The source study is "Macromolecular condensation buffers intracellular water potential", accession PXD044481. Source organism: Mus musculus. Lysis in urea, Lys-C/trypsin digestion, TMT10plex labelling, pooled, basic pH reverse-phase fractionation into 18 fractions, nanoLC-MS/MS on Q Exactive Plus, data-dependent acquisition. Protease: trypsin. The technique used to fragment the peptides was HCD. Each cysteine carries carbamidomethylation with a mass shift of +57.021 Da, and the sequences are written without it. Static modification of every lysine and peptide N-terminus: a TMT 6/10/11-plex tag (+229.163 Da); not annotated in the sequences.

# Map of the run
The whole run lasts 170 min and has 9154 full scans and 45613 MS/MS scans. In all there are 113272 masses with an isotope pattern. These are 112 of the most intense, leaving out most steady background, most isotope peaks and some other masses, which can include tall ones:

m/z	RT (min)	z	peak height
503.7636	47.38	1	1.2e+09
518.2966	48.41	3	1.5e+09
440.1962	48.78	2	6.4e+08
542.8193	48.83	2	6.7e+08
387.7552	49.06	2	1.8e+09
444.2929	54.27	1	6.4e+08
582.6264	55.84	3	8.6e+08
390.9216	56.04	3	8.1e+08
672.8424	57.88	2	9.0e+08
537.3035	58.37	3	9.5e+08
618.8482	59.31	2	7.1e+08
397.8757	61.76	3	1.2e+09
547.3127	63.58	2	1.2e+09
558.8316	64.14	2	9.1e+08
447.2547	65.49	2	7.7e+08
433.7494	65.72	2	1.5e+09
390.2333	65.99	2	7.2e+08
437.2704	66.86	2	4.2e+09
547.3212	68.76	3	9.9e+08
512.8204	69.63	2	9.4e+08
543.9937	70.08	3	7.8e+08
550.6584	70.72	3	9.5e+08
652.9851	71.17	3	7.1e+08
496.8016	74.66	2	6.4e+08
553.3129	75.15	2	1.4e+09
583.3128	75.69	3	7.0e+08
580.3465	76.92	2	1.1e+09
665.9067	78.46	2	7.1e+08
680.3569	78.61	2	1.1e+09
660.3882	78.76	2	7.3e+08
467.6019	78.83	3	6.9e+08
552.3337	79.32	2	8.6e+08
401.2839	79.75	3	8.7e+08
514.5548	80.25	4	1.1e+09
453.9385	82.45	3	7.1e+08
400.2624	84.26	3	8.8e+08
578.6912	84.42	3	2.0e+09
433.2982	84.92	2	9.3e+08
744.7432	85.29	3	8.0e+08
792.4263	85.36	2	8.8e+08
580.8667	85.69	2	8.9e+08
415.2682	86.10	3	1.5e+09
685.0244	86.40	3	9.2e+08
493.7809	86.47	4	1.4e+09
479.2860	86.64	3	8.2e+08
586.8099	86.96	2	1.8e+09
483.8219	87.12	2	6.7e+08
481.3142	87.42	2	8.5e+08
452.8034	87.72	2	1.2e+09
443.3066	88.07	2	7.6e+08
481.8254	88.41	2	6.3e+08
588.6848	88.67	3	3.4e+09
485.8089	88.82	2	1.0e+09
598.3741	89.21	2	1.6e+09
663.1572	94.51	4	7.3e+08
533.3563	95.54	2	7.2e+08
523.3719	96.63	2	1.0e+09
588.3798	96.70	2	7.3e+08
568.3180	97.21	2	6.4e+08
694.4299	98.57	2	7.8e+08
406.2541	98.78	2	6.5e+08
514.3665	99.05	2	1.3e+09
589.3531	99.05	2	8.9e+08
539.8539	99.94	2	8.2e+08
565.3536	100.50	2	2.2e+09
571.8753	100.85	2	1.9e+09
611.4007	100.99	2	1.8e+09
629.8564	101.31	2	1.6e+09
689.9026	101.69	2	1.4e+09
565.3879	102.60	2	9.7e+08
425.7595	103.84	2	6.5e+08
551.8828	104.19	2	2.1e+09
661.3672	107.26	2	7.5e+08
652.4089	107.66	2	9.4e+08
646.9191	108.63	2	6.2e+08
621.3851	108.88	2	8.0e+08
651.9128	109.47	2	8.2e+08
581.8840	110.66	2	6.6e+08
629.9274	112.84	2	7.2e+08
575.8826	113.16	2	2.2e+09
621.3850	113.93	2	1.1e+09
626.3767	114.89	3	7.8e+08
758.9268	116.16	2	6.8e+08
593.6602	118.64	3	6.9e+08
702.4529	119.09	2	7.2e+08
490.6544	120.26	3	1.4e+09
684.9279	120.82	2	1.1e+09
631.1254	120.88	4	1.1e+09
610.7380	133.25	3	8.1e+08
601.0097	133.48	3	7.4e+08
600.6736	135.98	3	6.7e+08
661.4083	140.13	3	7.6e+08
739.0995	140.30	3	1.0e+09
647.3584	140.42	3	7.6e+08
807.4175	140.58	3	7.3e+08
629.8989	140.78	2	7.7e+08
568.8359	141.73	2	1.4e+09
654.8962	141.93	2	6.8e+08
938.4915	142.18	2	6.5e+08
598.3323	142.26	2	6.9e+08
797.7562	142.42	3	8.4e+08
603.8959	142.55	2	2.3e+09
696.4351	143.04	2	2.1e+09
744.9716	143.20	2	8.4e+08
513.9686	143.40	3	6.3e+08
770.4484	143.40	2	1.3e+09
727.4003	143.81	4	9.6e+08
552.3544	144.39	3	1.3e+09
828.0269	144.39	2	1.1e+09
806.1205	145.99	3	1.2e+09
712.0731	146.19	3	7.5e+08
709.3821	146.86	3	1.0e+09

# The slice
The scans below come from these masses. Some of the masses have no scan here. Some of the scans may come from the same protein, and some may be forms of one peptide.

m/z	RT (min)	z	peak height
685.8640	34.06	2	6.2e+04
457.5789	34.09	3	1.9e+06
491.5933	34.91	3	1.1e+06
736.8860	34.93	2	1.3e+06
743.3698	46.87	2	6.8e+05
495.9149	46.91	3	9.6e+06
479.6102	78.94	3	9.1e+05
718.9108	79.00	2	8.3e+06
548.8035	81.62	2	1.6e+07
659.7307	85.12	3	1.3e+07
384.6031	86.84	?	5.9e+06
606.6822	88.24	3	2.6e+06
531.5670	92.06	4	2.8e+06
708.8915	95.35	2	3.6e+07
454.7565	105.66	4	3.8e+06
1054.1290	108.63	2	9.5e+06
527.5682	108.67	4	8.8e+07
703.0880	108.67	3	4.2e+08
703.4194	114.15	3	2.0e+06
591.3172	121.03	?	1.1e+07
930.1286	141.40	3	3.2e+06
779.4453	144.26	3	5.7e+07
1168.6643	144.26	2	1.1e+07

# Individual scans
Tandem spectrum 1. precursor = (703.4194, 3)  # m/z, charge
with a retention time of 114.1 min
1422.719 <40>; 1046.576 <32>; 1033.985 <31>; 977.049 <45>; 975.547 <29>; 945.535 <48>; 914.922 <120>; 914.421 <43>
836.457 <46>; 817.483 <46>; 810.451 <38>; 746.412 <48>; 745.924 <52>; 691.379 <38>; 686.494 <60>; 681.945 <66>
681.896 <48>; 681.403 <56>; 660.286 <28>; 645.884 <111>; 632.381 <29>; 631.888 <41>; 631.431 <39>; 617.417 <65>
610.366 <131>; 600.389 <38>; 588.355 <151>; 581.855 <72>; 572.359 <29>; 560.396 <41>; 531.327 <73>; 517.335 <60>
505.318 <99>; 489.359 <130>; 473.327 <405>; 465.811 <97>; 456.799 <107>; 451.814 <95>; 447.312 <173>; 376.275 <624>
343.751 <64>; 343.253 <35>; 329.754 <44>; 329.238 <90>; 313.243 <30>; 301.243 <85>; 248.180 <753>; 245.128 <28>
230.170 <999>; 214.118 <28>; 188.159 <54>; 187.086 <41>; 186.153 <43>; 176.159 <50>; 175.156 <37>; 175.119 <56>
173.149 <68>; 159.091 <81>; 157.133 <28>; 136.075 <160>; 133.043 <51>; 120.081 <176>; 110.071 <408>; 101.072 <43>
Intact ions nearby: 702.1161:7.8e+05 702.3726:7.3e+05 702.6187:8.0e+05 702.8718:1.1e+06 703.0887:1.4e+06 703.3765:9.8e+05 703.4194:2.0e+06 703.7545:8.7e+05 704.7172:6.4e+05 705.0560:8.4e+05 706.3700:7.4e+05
What it could be:
1. VKPFMTGAAEQIK isolated at M+1 (confidence 90%)
Protein: Translationally-controlled tumor protein (Tpt1, P63028)
Ion assignments: 376.275 = y1, 489.359 = y2, 617.417 = y3, 329.238 = b1, 686.494 = b2, 343.751 = b2 2+, 465.811 = b4 2+, 531.327 = b5 2+, 581.855 = b6 2+, 610.366 = b7 2+, 645.884 = b8 2+, 681.403 = b9 2+, 745.924 = b10 2+, 600.389 = y3-NH3, 301.243 = a1, 101.072 = immonium Q, 120.081 = immonium F, 230.170 = cleaved tag

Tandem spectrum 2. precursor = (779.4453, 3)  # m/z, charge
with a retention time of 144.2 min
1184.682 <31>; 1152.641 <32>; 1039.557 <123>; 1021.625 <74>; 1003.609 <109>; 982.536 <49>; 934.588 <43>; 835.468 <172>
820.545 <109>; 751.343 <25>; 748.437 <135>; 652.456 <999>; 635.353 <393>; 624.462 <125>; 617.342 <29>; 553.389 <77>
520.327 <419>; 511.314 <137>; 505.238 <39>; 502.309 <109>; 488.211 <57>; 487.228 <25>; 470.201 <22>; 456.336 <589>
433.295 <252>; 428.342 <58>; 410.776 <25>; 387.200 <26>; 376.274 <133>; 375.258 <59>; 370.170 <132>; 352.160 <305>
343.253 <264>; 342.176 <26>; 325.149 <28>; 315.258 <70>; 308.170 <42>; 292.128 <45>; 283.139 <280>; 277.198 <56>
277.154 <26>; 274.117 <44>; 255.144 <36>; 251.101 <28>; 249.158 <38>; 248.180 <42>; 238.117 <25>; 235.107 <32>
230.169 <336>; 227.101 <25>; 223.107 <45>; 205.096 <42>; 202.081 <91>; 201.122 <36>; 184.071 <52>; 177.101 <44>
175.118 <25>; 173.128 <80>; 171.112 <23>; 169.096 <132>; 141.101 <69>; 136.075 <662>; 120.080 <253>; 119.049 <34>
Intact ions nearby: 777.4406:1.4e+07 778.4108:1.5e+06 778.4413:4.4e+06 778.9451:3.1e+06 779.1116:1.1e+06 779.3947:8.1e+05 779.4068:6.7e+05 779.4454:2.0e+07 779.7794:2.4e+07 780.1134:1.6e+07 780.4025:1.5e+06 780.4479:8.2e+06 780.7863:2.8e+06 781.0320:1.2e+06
What it could be:
1. LIPVPANSYLGFSIDSGK (confidence 99%)
Protein: Isoform Alpha-7X1A of Integrin alpha-7 (Itga7, Q61738-2)
Ion assignments: 376.274 = y1, 433.295 = y2, 520.327 = y3, 635.353 = y4, 748.437 = y5, 835.468 = y6, 982.536 = y7, 1039.557 = y8, 1152.641 = y9, 343.253 = b1, 456.336 = b2, 553.389 = b3, 652.456 = b4, 820.545 = b6, 934.588 = b7, 1021.625 = b8, 1184.682 = b9, 617.342 = y4-H2O, 1003.609 = b8-H2O, 315.258 = a1, 428.342 = a2, 624.462 = a4, 141.101 = int(PA-CO), 169.096 = int(PA), 171.112 = int(LG), 173.128 = int(SI-CO), 177.101 = int(GF-CO), 184.071 = int(NS-H2O), 201.122 = int(SI), 202.081 = int(NS), 205.096 = int(GF), 223.107 = int(SY-CO), 235.107 = int(FS), 249.158 = int(YL-CO), 251.101 = int(SY), 274.117 = int(GFS-H2O), 277.154 = int(YL), 283.139 = int(PAN), 292.128 = int(GFS), 370.170 = int(PANS), 120.080 = immonium F, 136.075 = immonium Y, 230.169 = cleaved tag

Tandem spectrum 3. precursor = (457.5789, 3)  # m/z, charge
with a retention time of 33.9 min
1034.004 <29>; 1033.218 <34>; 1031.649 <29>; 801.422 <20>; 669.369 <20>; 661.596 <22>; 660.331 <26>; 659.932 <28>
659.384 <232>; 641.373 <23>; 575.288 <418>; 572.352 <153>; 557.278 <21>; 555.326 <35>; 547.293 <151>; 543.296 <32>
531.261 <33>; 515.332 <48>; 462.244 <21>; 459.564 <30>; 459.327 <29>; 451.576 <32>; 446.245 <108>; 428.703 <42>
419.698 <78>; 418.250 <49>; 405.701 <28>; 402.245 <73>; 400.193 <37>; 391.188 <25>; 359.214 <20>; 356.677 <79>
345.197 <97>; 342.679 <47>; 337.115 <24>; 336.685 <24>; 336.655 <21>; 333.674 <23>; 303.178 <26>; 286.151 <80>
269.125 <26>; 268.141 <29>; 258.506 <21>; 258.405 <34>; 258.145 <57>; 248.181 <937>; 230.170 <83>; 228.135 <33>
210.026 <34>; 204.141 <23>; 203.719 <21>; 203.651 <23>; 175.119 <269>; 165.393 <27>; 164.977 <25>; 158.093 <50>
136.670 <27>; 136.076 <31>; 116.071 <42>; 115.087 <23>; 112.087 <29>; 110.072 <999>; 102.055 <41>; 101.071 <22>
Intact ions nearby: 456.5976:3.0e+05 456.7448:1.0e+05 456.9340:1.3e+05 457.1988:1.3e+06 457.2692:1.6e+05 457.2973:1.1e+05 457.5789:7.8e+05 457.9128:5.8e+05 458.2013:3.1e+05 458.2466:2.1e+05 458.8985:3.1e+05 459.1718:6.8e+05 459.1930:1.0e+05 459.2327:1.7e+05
What it could be:
1. DTEHSGLVQR (confidence 99%)
Protein: Golgin subfamily A member 4 (Golga4, Q91VW5)
Ion assignments: 175.119 = y1, 303.178 = y2, 402.245 = y3, 515.332 = y4, 572.352 = y5, 659.384 = y6, 345.197 = b1, 446.245 = b2, 575.288 = b3, 356.677 = b4 2+, 400.193 = b5 2+, 428.703 = b6 2+, 158.093 = y1-NH3, 286.151 = y2-NH3, 555.326 = y5-NH3, 641.373 = y6-H2O, 557.278 = b3-H2O, 391.188 = b5-H2O 2+, 419.698 = b6-H2O 2+, 418.250 = a2, 547.293 = a3, 451.576 = precursor-H2O 3+, 228.135 = int(VQ), 258.145 = int(SGL), 101.071 = immonium Q, 102.055 = immonium E, 110.072 = immonium H, 112.087 = immonium R-NH3, 230.170 = cleaved tag

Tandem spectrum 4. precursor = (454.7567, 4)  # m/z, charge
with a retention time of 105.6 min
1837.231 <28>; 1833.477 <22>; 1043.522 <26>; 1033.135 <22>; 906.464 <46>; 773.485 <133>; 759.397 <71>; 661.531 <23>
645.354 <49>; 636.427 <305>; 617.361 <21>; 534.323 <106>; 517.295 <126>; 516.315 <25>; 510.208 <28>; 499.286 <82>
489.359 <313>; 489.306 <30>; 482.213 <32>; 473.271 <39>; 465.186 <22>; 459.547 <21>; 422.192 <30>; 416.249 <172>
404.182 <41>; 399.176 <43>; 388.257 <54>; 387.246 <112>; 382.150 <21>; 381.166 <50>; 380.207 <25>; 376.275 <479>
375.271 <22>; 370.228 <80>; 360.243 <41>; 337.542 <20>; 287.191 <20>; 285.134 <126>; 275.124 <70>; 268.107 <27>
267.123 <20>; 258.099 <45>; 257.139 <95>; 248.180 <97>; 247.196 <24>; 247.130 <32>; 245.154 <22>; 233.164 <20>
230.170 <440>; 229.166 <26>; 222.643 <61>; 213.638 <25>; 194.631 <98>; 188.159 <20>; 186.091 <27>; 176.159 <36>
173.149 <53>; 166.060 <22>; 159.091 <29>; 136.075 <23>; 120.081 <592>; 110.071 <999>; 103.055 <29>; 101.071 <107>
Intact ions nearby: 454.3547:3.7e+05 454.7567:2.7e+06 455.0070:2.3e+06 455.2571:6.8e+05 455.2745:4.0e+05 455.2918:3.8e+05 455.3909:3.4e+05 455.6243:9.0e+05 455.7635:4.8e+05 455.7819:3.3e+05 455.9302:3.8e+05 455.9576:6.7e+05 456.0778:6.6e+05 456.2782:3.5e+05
What it could be:
1. WTQNFHHFLK (confidence 99%)
Protein: Mitogen-activated protein kinase kinase kinase kinase 2 (Map4k2, Q61161)
Ion assignments: 376.275 = y1, 489.359 = y2, 636.427 = y3, 773.485 = y4, 387.246 = y4 2+, 416.249 = b1, 517.295 = b2, 645.354 = b3, 759.397 = b4, 906.464 = b5, 1043.522 = b6, 499.286 = b2-H2O, 388.257 = a1, 489.306 = a2, 617.361 = a3, 247.130 = int(HH-CO), 257.139 = int(FH-CO), 275.124 = int(HH), 285.134 = int(FH), 399.176 = int(NFH), 422.192 = int(FHH), 101.071 = immonium Q, 110.071 = immonium H, 120.081 = immonium F, 159.091 = immonium W, 230.170 = cleaved tag

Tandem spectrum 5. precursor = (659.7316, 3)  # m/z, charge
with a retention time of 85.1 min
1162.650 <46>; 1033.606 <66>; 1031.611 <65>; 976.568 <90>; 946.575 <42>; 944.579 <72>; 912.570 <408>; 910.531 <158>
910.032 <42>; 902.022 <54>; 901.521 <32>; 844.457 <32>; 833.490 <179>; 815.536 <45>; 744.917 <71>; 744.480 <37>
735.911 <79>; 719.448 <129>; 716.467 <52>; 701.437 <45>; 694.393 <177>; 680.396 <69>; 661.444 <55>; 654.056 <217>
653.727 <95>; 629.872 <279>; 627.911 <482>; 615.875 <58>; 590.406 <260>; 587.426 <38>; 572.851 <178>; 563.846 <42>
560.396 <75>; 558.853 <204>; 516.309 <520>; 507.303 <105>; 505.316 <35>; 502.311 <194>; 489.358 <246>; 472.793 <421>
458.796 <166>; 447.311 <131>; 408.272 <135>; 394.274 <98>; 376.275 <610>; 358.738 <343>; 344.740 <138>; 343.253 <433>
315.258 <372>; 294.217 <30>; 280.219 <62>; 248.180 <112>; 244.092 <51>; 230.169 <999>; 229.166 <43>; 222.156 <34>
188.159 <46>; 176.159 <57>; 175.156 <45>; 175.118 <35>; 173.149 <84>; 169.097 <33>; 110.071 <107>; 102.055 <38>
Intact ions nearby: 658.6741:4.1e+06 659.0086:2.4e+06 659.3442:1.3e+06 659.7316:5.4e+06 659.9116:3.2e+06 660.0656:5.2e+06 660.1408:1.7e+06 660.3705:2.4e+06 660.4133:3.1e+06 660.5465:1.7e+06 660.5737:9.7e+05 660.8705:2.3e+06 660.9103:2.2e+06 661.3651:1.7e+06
What it could be:
1. KEVESLNETLK (confidence 99%)
Protein: Golgin subfamily A member 4 (Golga4, Q91VW5)
Ion assignments: 376.275 = y1, 489.358 = y2, 590.406 = y3, 719.448 = y4, 833.490 = y5, 946.575 = y6, 1033.606 = y7, 1162.650 = y8, 587.426 = b1, 294.217 = b1 2+, 716.467 = b2, 358.738 = b2 2+, 815.536 = b3, 408.272 = b3 2+, 944.579 = b4, 472.793 = b4 2+, 1031.611 = b5, 516.309 = b5 2+, 572.851 = b6 2+, 629.872 = b7 2+, 694.393 = b8 2+, 744.917 = b9 2+, 701.437 = y4-H2O, 507.303 = b5-H2O 2+, 563.846 = b6-H2O 2+, 735.911 = b9-H2O 2+, 653.727 = precursor-H2O 3+, 654.056 = precursor-NH3 3+, 244.092 = int(NE), 102.055 = immonium E, 230.169 = cleaved tag

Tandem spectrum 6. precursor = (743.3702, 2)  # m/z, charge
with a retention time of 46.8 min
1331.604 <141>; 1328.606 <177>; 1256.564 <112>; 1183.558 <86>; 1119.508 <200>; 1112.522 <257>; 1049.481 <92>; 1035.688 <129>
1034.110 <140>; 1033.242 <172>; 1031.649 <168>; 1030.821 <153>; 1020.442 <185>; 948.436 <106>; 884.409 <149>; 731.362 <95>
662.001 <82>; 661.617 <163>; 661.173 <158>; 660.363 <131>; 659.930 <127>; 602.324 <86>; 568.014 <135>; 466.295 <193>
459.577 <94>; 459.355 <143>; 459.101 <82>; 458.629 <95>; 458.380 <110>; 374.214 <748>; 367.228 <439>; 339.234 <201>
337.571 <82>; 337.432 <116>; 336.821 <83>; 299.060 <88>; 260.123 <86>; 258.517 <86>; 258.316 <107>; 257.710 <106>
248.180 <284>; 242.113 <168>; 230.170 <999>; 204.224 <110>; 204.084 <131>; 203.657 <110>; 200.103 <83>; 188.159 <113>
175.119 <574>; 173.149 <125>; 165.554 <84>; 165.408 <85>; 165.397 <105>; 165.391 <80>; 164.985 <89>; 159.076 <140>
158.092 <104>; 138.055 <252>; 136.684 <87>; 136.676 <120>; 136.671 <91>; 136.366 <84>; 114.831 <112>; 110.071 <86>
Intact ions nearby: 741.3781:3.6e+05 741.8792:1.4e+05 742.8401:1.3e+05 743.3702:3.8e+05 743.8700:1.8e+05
What it could be:
1. HVCEELDAQR (confidence 99%)
Protein: Golgin subfamily A member 4 (Golga4, Q91VW5)
Ion assignments: 175.119 = y1, 374.214 = y3, 602.324 = y5, 731.362 = y6, 1020.442 = y8, 1119.508 = y9, 367.228 = b1, 466.295 = b2, 884.409 = b5, 1112.522 = b7, 1183.558 = b8, 158.092 = y1-NH3, 339.234 = a1, 110.071 = immonium H, 230.170 = cleaved tag

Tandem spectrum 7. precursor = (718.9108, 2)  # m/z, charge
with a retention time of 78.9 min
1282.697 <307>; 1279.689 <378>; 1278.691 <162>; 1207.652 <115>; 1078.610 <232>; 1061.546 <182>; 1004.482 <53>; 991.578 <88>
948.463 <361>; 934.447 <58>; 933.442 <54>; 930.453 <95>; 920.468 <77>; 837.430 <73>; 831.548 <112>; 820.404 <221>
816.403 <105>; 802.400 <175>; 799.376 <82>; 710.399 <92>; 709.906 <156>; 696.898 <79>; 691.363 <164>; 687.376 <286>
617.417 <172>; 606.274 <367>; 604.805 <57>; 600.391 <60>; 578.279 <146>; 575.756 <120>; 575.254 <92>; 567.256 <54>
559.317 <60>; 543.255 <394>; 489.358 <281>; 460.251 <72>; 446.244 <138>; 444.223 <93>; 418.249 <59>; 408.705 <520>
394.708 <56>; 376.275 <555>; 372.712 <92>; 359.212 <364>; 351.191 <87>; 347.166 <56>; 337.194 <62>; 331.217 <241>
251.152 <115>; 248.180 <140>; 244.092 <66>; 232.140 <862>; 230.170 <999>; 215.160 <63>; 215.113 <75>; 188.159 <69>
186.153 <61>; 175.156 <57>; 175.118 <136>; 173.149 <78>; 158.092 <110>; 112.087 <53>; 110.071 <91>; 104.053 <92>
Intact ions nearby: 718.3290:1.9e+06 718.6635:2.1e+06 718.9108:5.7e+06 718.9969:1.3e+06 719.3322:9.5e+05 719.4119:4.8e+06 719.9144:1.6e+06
What it could be:
1. ESCITQLK (confidence 99%)
Protein: Golgin subfamily A member 4 (Golga4, Q91VW5)
Ion assignments: 376.275 = y1, 489.358 = y2, 617.417 = y3, 831.548 = y5, 991.578 = y6, 1078.610 = y7, 359.212 = b1, 446.244 = b2, 606.274 = b3, 820.404 = b5, 948.463 = b6, 1061.546 = b7, 600.391 = y3-NH3, 802.400 = b5-H2O, 930.453 = b6-H2O, 331.217 = a1, 418.249 = a2, 578.279 = a3, 920.468 = a6, 709.906 = precursor-H2O 2+, 710.399 = precursor-NH3 2+, 230.170 = cleaved tag

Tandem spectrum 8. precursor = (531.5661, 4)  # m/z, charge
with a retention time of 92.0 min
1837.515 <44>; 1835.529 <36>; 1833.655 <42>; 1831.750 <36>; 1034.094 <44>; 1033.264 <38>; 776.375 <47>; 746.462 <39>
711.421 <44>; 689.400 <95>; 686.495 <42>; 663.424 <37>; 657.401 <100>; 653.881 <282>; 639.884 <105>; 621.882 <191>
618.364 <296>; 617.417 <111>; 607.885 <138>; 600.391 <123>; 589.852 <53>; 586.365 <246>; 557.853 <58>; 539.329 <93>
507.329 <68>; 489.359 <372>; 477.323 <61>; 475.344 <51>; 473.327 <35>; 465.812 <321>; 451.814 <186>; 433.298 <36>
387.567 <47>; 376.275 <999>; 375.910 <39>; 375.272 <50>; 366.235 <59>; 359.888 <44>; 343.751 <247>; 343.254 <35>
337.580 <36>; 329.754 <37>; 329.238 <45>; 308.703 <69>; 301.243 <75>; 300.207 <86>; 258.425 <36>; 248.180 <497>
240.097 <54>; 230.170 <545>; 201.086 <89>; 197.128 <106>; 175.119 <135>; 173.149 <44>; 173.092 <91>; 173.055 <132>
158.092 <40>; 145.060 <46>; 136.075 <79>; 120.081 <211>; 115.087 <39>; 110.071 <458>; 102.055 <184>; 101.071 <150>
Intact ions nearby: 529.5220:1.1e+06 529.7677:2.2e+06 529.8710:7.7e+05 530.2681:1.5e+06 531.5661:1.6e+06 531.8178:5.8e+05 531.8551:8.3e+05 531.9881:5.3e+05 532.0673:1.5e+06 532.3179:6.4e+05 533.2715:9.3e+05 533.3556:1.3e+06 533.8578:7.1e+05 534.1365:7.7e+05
What it could be:
1. VKPFM[+15.9949]TGAAEQIK (confidence 99%)
Protein: Translationally-controlled tumor protein (Tpt1, P63028)
Ion assignments: 376.275 = y1, 489.359 = y2, 617.417 = y3, 746.462 = y4, 329.238 = b1, 686.495 = b2, 343.751 = b2 2+, 465.812 = b4 2+, 539.329 = b5 2+, 589.852 = b6 2+, 618.364 = b7 2+, 653.881 = b8 2+, 689.400 = b9 2+, 600.391 = y3-NH3, 301.243 = a1, 173.092 = int(AE-CO), 201.086 = int(AE), 101.071 = immonium Q, 102.055 = immonium E, 120.081 = immonium F, 230.170 = cleaved tag

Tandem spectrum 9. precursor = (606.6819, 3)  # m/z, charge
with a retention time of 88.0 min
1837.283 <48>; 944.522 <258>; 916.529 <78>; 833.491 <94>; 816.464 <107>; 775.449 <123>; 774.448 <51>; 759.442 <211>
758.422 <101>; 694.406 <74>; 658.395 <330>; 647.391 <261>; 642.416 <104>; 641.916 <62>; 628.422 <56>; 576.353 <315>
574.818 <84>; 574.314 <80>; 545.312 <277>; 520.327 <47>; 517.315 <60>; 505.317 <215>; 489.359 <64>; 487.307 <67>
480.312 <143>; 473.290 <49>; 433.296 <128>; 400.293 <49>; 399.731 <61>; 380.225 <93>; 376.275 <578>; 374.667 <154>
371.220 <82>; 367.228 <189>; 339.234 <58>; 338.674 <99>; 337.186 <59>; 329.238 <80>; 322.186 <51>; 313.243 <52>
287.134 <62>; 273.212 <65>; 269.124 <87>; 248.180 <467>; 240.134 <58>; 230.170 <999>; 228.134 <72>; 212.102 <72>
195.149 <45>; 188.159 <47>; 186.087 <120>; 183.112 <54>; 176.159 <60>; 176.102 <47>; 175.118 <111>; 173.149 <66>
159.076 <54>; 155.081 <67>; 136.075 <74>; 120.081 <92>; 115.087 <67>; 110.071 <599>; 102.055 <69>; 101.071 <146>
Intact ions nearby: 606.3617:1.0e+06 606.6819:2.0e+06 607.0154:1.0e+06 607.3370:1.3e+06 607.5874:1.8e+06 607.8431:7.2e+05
What it could be:
1. VSELTGQVQAAEK (confidence 99%)
Protein: Golgin subfamily A member 4 (Golga4, Q91VW5)
Ion assignments: 376.275 = y1, 505.317 = y2, 576.353 = y3, 647.391 = y4, 775.449 = y5, 329.238 = b1, 545.312 = b3, 658.395 = b4, 759.442 = b5, 816.464 = b6, 944.522 = b7, 487.307 = y2-H2O, 758.422 = y5-NH3, 517.315 = a3, 916.529 = a7, 269.124 = int(TGQ-H2O), 287.134 = int(TGQ), 101.071 = immonium Q, 102.055 = immonium E, 230.170 = cleaved tag

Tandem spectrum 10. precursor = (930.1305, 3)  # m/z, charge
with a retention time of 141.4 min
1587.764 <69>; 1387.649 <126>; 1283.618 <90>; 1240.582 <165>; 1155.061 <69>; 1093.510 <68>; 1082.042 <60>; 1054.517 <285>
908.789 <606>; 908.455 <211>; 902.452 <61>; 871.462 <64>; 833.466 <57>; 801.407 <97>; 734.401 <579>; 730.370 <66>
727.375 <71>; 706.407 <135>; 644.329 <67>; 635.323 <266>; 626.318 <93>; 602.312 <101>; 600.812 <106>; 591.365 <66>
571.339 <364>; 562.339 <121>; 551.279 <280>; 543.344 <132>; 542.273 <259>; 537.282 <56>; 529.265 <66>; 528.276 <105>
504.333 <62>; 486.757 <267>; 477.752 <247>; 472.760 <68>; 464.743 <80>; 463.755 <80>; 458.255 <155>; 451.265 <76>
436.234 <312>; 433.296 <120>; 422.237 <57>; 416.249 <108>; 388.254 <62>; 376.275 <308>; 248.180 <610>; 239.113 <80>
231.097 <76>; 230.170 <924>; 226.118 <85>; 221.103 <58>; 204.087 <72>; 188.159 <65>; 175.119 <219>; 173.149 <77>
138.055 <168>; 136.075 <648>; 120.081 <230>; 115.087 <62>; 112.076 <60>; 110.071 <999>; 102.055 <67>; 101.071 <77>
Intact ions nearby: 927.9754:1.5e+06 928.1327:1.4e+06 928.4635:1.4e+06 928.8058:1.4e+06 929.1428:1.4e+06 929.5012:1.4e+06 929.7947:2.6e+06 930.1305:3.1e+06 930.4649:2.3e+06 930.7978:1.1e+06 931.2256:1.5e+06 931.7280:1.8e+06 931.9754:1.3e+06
What it could be:
1. GGNLYHTEVSLFGEPTEFEYLR isolated at M+1 (confidence 99%)
Protein: Golgin subfamily A member 4 (Golga4, Q91VW5)
Ion assignments: 175.119 = y1, 451.265 = y3, 727.375 = y5, 1054.517 = y8, 1240.582 = y10, 1387.649 = y11, 1587.764 = y13, 458.255 = b3, 571.339 = b4, 734.401 = b5, 871.462 = b6, 436.234 = b6 2+, 486.757 = b7 2+, 551.279 = b8 2+, 600.812 = b9 2+, 644.329 = b10 2+, 477.752 = b7-H2O 2+, 542.273 = b8-H2O 2+, 635.323 = b10-H2O 2+, 543.344 = a4, 706.407 = a5, 221.103 = int(HT-H2O), 231.097 = int(TE), 239.113 = int(HT), 102.055 = immonium E, 110.071 = immonium H, 120.081 = immonium F, 136.075 = immonium Y, 230.170 = cleaved tag

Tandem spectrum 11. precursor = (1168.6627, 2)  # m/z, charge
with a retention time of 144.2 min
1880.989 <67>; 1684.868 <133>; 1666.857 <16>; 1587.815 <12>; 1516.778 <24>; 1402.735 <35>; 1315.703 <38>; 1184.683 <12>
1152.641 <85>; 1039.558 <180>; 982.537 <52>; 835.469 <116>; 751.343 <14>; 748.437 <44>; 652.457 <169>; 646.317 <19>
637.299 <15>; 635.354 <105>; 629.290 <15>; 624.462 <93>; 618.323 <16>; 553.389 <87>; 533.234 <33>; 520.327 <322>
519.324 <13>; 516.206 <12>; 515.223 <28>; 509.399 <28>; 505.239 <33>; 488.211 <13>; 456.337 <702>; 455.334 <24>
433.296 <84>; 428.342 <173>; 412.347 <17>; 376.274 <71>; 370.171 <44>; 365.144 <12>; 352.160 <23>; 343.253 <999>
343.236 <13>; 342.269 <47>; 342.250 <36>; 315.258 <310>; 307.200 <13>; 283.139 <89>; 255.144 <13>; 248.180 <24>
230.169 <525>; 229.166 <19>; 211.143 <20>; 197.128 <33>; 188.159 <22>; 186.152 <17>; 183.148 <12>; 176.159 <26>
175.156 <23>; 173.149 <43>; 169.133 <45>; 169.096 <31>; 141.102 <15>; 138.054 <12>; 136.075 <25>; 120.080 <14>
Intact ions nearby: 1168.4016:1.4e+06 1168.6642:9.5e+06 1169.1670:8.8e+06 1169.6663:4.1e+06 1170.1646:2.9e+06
Same neutral mass as scan 2, at another charge and at about the same time. Shared peaks include scan 2's y2, y3, y4, y5, y6, y7, y8 and y9.
What it could be:
1. LIPVPANSYLGFSIDSGK (confidence 99%)
Protein: Isoform Alpha-7X1A of Integrin alpha-7 (Itga7, Q61738-2)
Ion assignments: 376.274 = y1, 433.296 = y2, 520.327 = y3, 635.354 = y4, 748.437 = y5, 835.469 = y6, 982.537 = y7, 1039.558 = y8, 1152.641 = y9, 1315.703 = y10, 1402.735 = y11, 1516.778 = y12, 1587.815 = y13, 1684.868 = y14, 1880.989 = y16, 343.253 = b1, 456.337 = b2, 553.389 = b3, 652.457 = b4, 1184.683 = b9, 618.323 = y4-NH3, 1666.857 = y14-H2O, 315.258 = a1, 428.342 = a2, 624.462 = a4, 141.102 = int(PA-CO), 169.096 = int(PA), 169.133 = int(PV-CO), 183.148 = int(IP-CO), 197.128 = int(PV), 211.143 = int(IP), 283.139 = int(PAN), 365.144 = int(NSY), 370.171 = int(PANS), 533.234 = int(PANSY), 646.317 = int(PANSYL), 120.080 = immonium F, 136.075 = immonium Y, 230.169 = cleaved tag

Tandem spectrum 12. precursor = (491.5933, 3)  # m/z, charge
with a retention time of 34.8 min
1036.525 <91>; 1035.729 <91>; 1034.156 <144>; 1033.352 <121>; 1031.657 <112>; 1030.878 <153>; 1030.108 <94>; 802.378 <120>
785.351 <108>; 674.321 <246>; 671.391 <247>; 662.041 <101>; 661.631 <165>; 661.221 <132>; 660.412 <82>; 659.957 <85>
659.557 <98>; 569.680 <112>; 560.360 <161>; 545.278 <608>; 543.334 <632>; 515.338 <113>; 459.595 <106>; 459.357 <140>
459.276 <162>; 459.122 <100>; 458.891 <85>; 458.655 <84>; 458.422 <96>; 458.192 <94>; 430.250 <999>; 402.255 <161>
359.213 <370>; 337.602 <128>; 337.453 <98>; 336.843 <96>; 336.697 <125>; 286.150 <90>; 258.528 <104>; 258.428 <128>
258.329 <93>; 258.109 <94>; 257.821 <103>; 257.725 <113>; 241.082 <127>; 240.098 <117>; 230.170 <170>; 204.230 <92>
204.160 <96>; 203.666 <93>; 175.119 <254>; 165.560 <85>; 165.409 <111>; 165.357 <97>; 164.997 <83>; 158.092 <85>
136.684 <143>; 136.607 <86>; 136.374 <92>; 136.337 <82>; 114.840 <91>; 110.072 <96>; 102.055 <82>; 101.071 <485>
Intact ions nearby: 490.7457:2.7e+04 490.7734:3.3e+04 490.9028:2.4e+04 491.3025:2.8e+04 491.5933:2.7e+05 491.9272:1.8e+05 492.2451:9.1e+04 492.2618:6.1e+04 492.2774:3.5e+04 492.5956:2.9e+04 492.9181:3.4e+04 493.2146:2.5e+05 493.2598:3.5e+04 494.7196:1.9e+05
What it could be:
1. EALQQEGGQQR (confidence 99%)
Protein: Golgin subfamily A member 4 (Golga4, Q91VW5)
Ion assignments: 175.119 = y1, 545.278 = y5, 674.321 = y6, 802.378 = y7, 359.213 = b1, 430.250 = b2, 543.334 = b3, 671.391 = b4, 158.092 = y1-NH3, 286.150 = y2-NH3, 785.351 = y7-NH3, 402.255 = a2, 515.338 = a3, 240.098 = int(QE-H2O), 258.109 = int(QE), 101.071 = immonium Q, 102.055 = immonium E, 230.170 = cleaved tag

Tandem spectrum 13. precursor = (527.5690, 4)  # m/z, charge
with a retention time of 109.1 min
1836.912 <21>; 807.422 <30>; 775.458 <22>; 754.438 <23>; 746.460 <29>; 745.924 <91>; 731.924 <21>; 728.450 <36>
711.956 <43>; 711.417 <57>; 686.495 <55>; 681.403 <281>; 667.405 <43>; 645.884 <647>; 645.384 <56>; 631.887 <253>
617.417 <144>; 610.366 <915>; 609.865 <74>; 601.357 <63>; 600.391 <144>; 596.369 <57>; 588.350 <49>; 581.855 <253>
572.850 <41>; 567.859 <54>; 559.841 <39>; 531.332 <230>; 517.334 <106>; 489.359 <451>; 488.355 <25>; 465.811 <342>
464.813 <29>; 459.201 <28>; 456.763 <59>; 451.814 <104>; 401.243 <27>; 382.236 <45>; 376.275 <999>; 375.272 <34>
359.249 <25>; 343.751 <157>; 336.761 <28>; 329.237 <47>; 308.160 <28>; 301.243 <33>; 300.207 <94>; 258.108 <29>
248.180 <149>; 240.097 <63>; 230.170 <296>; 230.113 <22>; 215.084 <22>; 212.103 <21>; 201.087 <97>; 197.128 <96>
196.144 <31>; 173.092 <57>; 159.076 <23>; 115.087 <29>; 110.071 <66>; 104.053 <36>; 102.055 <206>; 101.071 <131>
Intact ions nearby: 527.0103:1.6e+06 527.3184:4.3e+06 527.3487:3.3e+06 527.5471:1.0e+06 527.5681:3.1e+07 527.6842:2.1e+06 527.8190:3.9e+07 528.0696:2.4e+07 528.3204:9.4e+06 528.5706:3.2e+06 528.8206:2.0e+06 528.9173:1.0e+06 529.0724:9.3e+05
Compared with scan 8, the neutral mass is about 15.99 Da lighter. Shared peaks include that scan's b1, b2, b2 2+, b4 2+, y1, y2, y3 and y4. Moved by the same mass, divided by the ion's charge: scan 8's b5 2+ to 531.332, b6 2+ to 581.855, b7 2+ to 610.366, b8 2+ to 645.884, b9 2+ to 681.403.
What it could be:
1. VKPFMTGAAEQIK (confidence 99%)
Protein: Translationally-controlled tumor protein (Tpt1, P63028)
Ion assignments: 376.275 = y1, 489.359 = y2, 617.417 = y3, 746.460 = y4, 329.237 = b1, 686.495 = b2, 343.751 = b2 2+, 465.811 = b4 2+, 531.332 = b5 2+, 581.855 = b6 2+, 610.366 = b7 2+, 645.884 = b8 2+, 681.403 = b9 2+, 745.924 = b10 2+, 359.249 = y1-NH3, 600.391 = y3-NH3, 728.450 = y4-H2O, 572.850 = b6-H2O 2+, 601.357 = b7-H2O 2+, 301.243 = a1, 159.076 = int(TG), 173.092 = int(AE-CO), 201.087 = int(AE), 212.103 = int(TGA-H2O), 230.113 = int(TGA), 240.097 = int(EQ-H2O), 258.108 = int(EQ), 101.071 = immonium Q, 102.055 = immonium E, 104.053 = immonium M, 230.170 = cleaved tag

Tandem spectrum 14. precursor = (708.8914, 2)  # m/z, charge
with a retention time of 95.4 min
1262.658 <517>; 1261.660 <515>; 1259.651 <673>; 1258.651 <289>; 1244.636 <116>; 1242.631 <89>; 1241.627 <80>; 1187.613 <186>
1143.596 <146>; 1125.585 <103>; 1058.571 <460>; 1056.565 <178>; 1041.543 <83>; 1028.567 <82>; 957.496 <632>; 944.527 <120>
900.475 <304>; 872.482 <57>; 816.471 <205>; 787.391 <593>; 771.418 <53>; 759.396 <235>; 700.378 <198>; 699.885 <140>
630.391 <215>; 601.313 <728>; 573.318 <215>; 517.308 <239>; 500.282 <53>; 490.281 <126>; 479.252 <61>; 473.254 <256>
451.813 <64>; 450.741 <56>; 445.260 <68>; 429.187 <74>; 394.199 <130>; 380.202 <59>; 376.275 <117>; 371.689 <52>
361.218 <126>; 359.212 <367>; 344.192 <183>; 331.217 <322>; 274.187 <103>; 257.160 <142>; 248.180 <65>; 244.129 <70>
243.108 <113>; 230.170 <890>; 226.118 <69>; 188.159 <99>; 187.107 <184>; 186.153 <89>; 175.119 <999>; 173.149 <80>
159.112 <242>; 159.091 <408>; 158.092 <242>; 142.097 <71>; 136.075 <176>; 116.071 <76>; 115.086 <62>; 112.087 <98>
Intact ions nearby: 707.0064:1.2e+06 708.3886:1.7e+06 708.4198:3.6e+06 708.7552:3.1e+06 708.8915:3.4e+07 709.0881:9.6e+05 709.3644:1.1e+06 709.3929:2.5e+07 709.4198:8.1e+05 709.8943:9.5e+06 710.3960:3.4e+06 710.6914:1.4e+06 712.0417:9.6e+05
What it could be:
1. ENQWLGVSVR (confidence 99%)
Protein: Isoform Alpha-7X1A of Integrin alpha-7 (Itga7, Q61738-2) (or a close relative)
Ion assignments: 175.119 = y1, 274.187 = y2, 361.218 = y3, 517.308 = y5, 630.391 = y6, 816.471 = y7, 944.527 = y8, 1058.571 = y9, 359.212 = b1, 473.254 = b2, 601.313 = b3, 787.391 = b4, 900.475 = b5, 957.496 = b6, 1056.565 = b7, 1143.596 = b8, 158.092 = y1-NH3, 257.160 = y2-NH3, 344.192 = y3-NH3, 500.282 = y5-NH3, 1041.543 = y9-NH3, 1125.585 = b8-H2O, 331.217 = a1, 445.260 = a2, 573.318 = a3, 759.396 = a4, 872.482 = a5, 1028.567 = a7, 699.885 = precursor-H2O 2+, 700.378 = precursor-NH3 2+, 159.112 = int(VS-CO), 187.107 = int(VS), 226.118 = int(GVS-H2O), 243.108 = int(NQ), 244.129 = int(GVS), 429.187 = int(NQW), 112.087 = immonium R-NH3, 159.091 = immonium W, 230.170 = cleaved tag

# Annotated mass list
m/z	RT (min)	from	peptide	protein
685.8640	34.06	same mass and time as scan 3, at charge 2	DTEHSGLVQR	Golga4
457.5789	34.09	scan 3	DTEHSGLVQR	Golga4
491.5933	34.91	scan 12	EALQQEGGQQR	Golga4
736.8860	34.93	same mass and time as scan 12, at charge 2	EALQQEGGQQR	Golga4
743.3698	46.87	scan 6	HVCEELDAQR	Golga4
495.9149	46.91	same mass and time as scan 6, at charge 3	HVCEELDAQR	Golga4
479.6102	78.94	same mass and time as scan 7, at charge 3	ESCITQLK	Golga4
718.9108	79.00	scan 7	ESCITQLK	Golga4
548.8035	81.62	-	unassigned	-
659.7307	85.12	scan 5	KEVESLNETLK	Golga4
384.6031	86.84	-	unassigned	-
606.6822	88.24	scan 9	VSELTGQVQAAEK	Golga4
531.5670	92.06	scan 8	VKPFM[+15.9949]TGAAEQIK	Tpt1
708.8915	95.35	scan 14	ENQWLGVSVR	Itga7 (or a close relative)
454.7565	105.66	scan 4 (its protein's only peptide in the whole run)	WTQNFHHFLK	Map4k2 (rests on one peptide)
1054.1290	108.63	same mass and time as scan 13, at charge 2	VKPFMTGAAEQIK	Tpt1
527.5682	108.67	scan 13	VKPFMTGAAEQIK	Tpt1
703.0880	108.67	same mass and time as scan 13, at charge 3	VKPFMTGAAEQIK	Tpt1
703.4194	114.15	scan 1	VKPFMTGAAEQIK isolated at M+1	Tpt1
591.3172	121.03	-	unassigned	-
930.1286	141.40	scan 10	GGNLYHTEVSLFGEPTEFEYLR isolated at M+1	Golga4
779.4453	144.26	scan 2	LIPVPANSYLGFSIDSGK	Itga7
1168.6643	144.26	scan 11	LIPVPANSYLGFSIDSGK	Itga7

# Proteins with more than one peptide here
- Scans 2, 11 and 14: 2 peptides of Isoform Alpha-7X1A of Integrin alpha-7 (Itga7, Q61738-2). These scans cover residues 120-129 and 258-275 of its 1120 residues. 1 of the peptides could also come from a close relative.
- Scans 3, 5, 6, 7, 9, 10 and 12: 7 peptides of Golgin subfamily A member 4 (Golga4, Q91VW5). These scans cover residues 871-880, 1186-1198, 1336-1346, 1353-1360, 1554-1564, 1571-1580 and 2168-2189 of its 2238 residues.